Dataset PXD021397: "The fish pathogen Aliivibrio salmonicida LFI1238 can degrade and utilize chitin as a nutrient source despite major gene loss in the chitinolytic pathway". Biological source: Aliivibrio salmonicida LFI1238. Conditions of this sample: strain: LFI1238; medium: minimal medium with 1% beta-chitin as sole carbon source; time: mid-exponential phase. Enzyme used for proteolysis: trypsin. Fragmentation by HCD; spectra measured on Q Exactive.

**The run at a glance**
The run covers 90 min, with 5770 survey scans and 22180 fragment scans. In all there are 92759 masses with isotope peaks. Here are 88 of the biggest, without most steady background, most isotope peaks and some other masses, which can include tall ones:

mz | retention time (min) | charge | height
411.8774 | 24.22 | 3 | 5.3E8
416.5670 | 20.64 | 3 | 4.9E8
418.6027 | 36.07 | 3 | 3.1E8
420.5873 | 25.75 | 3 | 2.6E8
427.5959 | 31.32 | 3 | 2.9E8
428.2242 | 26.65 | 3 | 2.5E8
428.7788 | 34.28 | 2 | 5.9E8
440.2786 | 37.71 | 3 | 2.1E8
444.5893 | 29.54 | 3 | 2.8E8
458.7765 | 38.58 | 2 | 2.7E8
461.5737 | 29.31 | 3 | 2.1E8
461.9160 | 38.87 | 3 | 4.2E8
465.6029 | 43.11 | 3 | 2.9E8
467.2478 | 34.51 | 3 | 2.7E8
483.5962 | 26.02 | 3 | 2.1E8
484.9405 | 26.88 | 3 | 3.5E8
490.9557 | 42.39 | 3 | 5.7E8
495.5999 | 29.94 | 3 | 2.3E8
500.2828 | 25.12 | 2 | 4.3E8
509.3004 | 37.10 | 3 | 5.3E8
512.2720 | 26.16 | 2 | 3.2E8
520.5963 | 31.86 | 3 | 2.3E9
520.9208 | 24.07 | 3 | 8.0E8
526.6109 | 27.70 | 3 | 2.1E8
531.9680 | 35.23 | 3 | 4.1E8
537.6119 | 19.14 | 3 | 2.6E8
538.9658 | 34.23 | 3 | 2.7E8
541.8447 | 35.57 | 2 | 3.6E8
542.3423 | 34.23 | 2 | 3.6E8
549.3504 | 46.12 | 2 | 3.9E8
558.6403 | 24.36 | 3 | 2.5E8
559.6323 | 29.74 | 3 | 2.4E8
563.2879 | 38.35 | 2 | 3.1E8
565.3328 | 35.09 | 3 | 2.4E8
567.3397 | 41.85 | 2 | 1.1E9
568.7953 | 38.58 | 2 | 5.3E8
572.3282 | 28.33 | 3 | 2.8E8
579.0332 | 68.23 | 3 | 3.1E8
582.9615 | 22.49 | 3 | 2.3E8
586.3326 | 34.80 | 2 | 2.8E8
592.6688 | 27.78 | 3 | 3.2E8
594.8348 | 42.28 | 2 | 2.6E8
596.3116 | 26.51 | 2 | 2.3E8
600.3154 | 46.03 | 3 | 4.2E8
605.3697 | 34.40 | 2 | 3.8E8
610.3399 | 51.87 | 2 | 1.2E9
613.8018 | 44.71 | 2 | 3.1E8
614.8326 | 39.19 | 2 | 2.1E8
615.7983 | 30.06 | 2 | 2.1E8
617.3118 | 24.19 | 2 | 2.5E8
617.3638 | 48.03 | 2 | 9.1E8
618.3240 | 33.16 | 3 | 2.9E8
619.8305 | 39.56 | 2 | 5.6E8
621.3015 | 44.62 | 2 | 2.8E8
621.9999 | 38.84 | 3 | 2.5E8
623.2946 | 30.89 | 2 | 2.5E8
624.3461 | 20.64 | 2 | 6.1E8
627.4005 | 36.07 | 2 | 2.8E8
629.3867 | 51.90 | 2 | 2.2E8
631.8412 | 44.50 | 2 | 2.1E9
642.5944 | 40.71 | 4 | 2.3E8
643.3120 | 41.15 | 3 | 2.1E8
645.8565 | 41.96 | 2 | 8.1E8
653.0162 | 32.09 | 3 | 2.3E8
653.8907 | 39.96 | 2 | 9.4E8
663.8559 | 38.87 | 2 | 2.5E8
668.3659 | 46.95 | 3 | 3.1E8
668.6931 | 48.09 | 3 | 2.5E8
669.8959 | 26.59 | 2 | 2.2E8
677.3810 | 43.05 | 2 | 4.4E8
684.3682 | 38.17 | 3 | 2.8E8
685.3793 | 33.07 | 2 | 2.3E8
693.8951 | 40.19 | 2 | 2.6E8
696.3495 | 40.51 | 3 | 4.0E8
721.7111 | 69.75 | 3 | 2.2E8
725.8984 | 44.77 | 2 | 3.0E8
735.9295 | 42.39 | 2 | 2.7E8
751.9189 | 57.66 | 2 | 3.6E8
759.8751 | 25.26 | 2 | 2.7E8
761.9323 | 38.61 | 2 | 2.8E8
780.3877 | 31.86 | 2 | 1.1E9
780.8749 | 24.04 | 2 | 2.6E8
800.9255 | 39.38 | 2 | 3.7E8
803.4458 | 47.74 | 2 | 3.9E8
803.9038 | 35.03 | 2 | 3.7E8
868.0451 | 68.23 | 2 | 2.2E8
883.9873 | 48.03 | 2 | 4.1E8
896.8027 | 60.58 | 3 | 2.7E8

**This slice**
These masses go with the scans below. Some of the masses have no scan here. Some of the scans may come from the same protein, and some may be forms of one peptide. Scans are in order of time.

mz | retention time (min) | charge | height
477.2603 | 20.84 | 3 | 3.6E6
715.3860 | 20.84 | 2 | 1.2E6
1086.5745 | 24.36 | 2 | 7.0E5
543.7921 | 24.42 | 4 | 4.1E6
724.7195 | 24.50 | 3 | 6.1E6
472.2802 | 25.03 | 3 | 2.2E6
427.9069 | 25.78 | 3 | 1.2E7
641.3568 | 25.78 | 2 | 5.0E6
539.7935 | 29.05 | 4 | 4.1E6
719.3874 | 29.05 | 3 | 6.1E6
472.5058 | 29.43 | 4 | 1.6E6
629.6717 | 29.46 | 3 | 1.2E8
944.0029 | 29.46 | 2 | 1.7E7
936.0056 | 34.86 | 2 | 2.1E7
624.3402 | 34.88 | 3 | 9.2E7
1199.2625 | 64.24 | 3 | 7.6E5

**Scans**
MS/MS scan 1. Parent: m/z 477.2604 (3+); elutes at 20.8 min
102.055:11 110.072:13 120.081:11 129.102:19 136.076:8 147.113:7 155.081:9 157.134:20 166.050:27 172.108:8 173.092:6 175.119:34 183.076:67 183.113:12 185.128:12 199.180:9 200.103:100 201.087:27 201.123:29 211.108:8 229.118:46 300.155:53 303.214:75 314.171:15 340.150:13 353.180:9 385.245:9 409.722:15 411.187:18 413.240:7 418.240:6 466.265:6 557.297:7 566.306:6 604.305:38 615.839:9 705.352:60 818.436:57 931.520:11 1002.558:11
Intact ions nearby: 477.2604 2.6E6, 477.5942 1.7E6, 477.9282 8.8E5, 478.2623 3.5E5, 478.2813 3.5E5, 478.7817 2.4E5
Peak identities:
102.055	E immonium
157.134	int AI-28
172.108	a2
173.092	int EA-28
175.119	y1
183.076	b2-17
185.128	int AI
200.103	b2
201.087	int EA
201.123	int VE-28
211.108	int VE-18
229.118	int VE
300.155	int VEA
303.214	y2
314.171	int EAI
353.180	y6^2
385.245	int ILTG
409.722	y7^2
411.187	b4-17
413.240	int VEAI
418.240	y3
466.265	y8^2
557.297	y10-18^2
566.306	y10^2
604.305	y5
615.839	y11^2
705.352	y6
818.436	y7
931.520	y8
1002.558	y9
Shortlist:
1. AQVEAILTGEDKR [confident, 99%]

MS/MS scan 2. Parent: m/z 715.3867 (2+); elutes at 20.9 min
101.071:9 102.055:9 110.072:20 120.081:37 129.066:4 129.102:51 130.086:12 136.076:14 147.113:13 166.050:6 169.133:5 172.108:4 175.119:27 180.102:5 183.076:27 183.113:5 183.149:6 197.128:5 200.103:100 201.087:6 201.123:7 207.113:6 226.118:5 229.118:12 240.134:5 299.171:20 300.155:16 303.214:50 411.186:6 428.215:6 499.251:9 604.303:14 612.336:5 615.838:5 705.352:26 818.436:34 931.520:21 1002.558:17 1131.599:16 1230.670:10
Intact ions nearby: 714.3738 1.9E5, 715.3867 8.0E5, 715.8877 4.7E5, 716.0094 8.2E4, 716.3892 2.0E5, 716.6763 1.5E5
Same neutral mass as scan 1, at another charge and at about the same time. Recurring here: scan 1's y1, y2, y5, y6, y7, y8, y9 and y11^2.
Peak identities:
101.071	Q immonium
102.055	E immonium
172.108	a2
175.119	y1
183.076	b2-17
200.103	b2
201.087	int EA
201.123	int VE-28
229.118	int VE
299.171	b3
300.155	int VEA
303.214	y2
411.186	b4-17
428.215	b4
499.251	b5
604.303	y5
612.336	b6
615.838	y11^2
705.352	y6
818.436	y7
931.520	y8
1002.558	y9
1131.599	y10
1230.670	y11
Shortlist:
1. AQVEAILTGEDKR [confident, 99%]

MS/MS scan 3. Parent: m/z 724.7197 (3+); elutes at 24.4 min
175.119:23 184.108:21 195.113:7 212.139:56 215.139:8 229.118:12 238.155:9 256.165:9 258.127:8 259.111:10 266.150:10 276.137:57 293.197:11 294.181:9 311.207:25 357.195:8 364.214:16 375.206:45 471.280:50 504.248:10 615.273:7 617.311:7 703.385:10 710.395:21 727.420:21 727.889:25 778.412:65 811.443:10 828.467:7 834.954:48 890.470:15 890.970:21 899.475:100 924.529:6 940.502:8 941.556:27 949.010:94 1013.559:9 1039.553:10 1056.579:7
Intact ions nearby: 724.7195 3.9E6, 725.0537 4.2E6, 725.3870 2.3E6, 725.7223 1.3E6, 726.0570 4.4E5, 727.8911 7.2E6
Peak identities:
175.119	y1
212.139	b2-64
215.139	int IT
229.118	int VE
258.127	b2-18
259.111	b2-17
276.137	b2
311.207	b3-64
357.195	b3-18
364.214	y6^2
375.206	b3
471.280	y8^2
504.248	b4
703.385	precursor-64^3
710.395	y6-17
727.420	y6
727.889	y13^2
778.412	y14^2
811.443	y7-17
828.467	y7
834.954	y15^2
890.470	y16-18^2
890.970	y16-17^2
899.475	y16^2
924.529	y8-17
940.502	y17-17^2
941.556	y8
949.010	y17^2
1039.553	y9-17
1056.579	y9
Shortlist:
1. M[Oxidation]KVEITGNNIDITPGIRER [confident, 99%]

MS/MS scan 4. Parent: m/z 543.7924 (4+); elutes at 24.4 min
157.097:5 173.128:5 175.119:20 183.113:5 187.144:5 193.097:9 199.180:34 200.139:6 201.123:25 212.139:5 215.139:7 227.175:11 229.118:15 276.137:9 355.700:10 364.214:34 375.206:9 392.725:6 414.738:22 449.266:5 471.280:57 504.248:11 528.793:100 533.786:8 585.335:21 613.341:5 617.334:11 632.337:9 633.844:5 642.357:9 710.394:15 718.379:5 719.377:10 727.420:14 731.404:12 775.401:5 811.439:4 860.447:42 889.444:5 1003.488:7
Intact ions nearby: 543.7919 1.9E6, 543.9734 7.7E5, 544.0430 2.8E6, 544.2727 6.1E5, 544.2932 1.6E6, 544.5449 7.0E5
The same neutral mass as scan 3, in a different charge state and at about the same time. Recurring here: scan 3's b2, b3, b4, y1, y6, y6^2 and y8^2.
Peak identities:
175.119	y1
187.144	int IT-28
201.123	int VE-28
212.139	b2-64
215.139	int IT
229.118	int VE
276.137	b2
355.700	y6-17^2
364.214	y6^2
375.206	b3
414.738	y7^2
471.280	y8^2
504.248	b4
528.793	y9^2
585.335	y10^2
613.341	y5-17
617.334	b5
633.844	y11-17^2
642.357	y11^2
710.394	y6-17
718.379	b6
719.377	y13-17^2
727.420	y6
775.401	b7
811.439	y7-17
889.444	b8
1003.488	b9
Shortlist:
1. M[Oxidation]KVEITGNNIDITPGIRER [confident, 99%]

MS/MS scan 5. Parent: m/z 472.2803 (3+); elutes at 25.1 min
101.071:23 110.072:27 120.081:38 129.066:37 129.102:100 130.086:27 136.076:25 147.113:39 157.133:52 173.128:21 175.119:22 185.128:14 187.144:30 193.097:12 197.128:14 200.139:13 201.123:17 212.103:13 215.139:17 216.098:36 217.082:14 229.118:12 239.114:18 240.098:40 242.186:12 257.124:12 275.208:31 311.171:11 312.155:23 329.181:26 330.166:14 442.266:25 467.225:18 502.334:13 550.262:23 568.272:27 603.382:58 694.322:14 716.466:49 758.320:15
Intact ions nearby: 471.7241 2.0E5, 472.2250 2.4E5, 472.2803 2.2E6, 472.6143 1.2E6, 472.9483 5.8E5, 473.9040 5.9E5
Peak identities:
101.071	a1
129.102	y1-18
130.086	y1-17
147.113	y1
239.114	b2-18
240.098	b2-17
257.124	b2
275.208	y2
311.171	int ITN-18
312.155	int IDT-18
329.181	int ITN
330.166	int IDT
442.266	int IITN
467.225	b4-18
502.334	y4
568.272	b5-18
603.382	y5
716.466	y6
Shortlist:
1. QQIDTIITNIKK [confident, 99%]

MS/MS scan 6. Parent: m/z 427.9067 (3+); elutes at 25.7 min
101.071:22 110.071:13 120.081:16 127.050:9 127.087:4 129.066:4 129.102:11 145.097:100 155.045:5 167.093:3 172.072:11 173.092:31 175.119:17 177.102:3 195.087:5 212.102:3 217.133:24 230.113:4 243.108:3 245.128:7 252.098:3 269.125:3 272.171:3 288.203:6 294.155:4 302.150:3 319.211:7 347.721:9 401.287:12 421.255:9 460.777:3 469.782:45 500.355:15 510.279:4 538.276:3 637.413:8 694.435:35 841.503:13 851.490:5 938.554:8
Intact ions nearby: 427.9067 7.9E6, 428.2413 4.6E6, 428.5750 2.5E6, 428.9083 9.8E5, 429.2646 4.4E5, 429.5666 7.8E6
Peak identities:
101.071	int AG-28
110.071	H immonium
120.081	F immonium
129.066	int AG
145.097	a2
167.093	int GH-28
172.072	int GN
173.092	b2
175.119	y1
195.087	int GH
212.102	b3-18
217.133	int PF-28
230.113	b3
243.108	int AGN
245.128	int PF
269.125	int GNP
288.203	y2
294.155	int GHV
302.150	int PFG
319.211	y5^2
347.721	y6^2
401.287	y3
421.255	y7^2
469.782	y8^2
500.355	y4
538.276	int PFGHV
637.413	y5
694.435	y6
841.503	y7
938.554	y8
Shortlist:
1. TAGNPFGHVILR [confident, 99%]

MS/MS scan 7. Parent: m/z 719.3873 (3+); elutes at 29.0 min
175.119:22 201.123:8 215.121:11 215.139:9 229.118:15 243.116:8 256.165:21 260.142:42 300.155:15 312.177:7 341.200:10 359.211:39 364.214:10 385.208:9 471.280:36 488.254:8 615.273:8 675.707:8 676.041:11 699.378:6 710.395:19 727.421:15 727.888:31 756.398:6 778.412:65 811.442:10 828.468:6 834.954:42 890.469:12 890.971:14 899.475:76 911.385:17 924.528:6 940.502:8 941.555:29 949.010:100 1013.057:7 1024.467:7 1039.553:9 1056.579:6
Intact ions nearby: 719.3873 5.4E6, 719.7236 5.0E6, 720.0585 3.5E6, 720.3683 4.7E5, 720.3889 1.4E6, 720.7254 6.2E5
Compared with scan 3, the neutral mass is about 16.00 Da lighter. Shared peaks include scan 3's y8, y8^2, y9, y13^2, y14^2, y15^2, y16^2 and y17^2. Shifted by that mass: that scan's b2 to 260.142, b3 to 359.211, b4 to 488.254.
Peak identities:
175.119	y1
201.123	int VE-28
215.139	int IT
229.118	int VE
243.116	b2-17
260.142	b2
341.200	b3-18
359.211	b3
364.214	y6^2
471.280	y8^2
488.254	b4
675.707	y18^3
676.041	y18^3 iso1
699.378	y12^2
710.395	y6-17
727.421	y6
727.888	y13^2
778.412	y14^2
811.442	y7-17
828.468	y7
834.954	y15^2
890.469	y16-18^2
890.971	y16-17^2
899.475	y16^2
924.528	y8-17
940.502	y17-17^2
941.555	y8
949.010	y17^2
1013.057	y18^2
1039.553	y9-17
1056.579	y9
Shortlist:
1. MKVEITGNNIDITPGIRER [confident, 99%]

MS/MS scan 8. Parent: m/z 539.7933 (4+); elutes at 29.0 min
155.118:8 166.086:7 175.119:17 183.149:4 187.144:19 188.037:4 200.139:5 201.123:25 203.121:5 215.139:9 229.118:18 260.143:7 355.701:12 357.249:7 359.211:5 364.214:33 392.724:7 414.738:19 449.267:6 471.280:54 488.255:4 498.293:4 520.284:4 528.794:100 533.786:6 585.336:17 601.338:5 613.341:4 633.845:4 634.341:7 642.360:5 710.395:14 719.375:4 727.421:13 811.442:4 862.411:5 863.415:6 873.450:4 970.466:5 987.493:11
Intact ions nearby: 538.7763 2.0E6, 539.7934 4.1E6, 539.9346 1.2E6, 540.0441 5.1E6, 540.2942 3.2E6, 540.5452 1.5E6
Same neutral mass as scan 7, in a different charge state and at about the same time. Recurring here: scan 7's b2, b3, b4, y1, y6, y6^2 and y8^2.
Peak identities:
175.119	y1
187.144	int IT-28
201.123	int VE-28
215.139	int IT
229.118	int VE
260.143	b2
355.701	y6-17^2
359.211	b3
364.214	y6^2
414.738	y7^2
471.280	y8^2
488.255	b4
520.284	y9-17^2
528.794	y9^2
585.336	y10^2
601.338	b5
613.341	y5-17
633.845	y11-17^2
634.341	y11-17^2 iso1
642.360	y11^2
710.395	y6-17
719.375	y13-17^2
727.421	y6
811.442	y7-17
873.450	b8
970.466	b9-17
987.493	b9
Shortlist:
1. MKVEITGNNIDITPGIRER [confident, 99%]

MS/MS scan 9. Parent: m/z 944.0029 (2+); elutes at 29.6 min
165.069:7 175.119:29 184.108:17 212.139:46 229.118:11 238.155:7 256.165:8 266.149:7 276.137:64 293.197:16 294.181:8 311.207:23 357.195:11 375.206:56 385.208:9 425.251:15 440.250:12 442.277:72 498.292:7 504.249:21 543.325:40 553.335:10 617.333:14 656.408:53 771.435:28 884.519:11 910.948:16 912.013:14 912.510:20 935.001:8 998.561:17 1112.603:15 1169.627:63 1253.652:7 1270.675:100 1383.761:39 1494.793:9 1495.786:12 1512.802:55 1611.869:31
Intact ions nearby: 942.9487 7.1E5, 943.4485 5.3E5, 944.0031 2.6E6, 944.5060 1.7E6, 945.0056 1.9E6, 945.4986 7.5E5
Against scan 3, the neutral mass is about 285.15 Da lighter. Recurring here: that scan's b2, b3, b4 and y1. Shifted by that mass: that scan's y6 to 442.277 (y4 here), y7 to 543.325 (y5 here), y8 to 656.408 (y6 here), y9 to 771.435 (y7 here).
Peak identities:
175.119	y1
212.139	b2-64
229.118	int VE
276.137	b2
311.207	b3-64
357.195	b3-18
375.206	b3
425.251	y4-17
440.250	b4-64
442.277	y4
504.249	b4
543.325	y5
553.335	b5-64
617.333	b5
656.408	y6
771.435	y7
884.519	y8
935.001	precursor-18^2
998.561	y9
1112.603	y10
1169.627	y11
1253.652	y12-17
1270.675	y12
1383.761	y13
1494.793	y14-18
1495.786	y14-17
1512.802	y14
1611.869	y15
Shortlist:
1. M[Oxidation]KVEITGNNIDITPGIR [confident, 99%]

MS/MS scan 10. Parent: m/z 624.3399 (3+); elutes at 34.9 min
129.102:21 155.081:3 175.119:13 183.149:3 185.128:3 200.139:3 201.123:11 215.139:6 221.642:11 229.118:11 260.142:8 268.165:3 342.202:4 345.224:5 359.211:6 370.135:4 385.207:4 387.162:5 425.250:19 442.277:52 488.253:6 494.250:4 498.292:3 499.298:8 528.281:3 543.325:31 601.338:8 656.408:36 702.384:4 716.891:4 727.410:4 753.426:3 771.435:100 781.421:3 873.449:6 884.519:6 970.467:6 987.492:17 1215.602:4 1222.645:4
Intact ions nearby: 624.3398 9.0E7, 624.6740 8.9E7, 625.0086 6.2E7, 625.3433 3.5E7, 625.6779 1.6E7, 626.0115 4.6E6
Relative to scan 9, this peptide measures about 15.99 Da lighter. Recurring here: that scan's y1, y4, y5, y6, y7 and y8. Shifted by that mass: scan 9's b2 to 260.142, b3 to 359.211, b4 to 488.253, b5 to 601.338.
Peak identities:
155.081	int PG
175.119	y1
201.123	int VE-28
215.139	int IT
221.642	y4^2
229.118	int VE
260.142	b2
268.165	int PGI
342.202	int VEI
345.224	y3
359.211	b3
387.162	int TGNN
425.250	y4-17
442.277	y4
488.253	b4
494.250	b9^2
543.325	y5
601.338	b5
656.408	y6
702.384	b6
753.426	y7-18
771.435	y7
873.449	b8
884.519	y8
970.467	b9-17
987.492	b9
1215.602	b11
Shortlist:
1. MKVEITGNNIDITPGIR [confident, 98%]

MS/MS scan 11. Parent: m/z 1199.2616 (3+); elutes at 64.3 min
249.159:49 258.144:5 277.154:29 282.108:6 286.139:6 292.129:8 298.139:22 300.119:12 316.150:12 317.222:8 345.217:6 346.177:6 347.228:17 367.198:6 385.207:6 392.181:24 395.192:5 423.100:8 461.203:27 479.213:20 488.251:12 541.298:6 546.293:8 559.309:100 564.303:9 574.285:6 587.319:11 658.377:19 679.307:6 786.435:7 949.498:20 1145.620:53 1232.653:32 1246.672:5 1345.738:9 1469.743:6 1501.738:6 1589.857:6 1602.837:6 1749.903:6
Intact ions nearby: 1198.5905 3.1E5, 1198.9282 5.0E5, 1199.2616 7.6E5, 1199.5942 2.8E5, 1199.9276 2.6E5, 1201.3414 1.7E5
Peak identities: nothing assigned
Shortlist: unidentified

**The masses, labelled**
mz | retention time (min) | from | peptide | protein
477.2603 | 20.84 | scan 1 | AQVEAILTGEDKR | aroH
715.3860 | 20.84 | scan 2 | AQVEAILTGEDKR | aroH
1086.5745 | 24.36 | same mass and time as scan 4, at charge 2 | M[Oxidation]KVEITGNNIDITPGIRER | raiA
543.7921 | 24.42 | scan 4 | M[Oxidation]KVEITGNNIDITPGIRER | raiA
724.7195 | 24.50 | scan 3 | M[Oxidation]KVEITGNNIDITPGIRER | raiA
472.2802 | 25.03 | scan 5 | QQIDTIITNIKK | Lipoprotein (B6ET10)
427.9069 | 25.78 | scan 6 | TAGNPFGHVILR | aroH
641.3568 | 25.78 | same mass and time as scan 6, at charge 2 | TAGNPFGHVILR | aroH
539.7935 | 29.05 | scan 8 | MKVEITGNNIDITPGIRER | raiA
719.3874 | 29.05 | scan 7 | MKVEITGNNIDITPGIRER | raiA
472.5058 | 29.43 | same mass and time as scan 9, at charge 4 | M[Oxidation]KVEITGNNIDITPGIR | raiA
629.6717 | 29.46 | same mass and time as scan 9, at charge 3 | M[Oxidation]KVEITGNNIDITPGIR | raiA
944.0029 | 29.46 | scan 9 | M[Oxidation]KVEITGNNIDITPGIR | raiA
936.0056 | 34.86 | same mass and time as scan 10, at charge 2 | MKVEITGNNIDITPGIR | raiA
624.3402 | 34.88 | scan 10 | MKVEITGNNIDITPGIR | raiA
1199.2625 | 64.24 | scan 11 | unlabelled | -

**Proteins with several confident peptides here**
- Scans 1, 2 and 6: 2 peptides of Phospho-2-dehydro-3-deoxyheptonate aldolase (aroH, B6EN02). These scans cover residues 41-53 and 223-234 of its 350 residues.
- Scans 3, 4, 7, 8, 9 and 10: 2 peptides of Ribosome-associated inhibitor A (raiA, B6EGD2). These scans cover residues 1-19 of its 120 residues.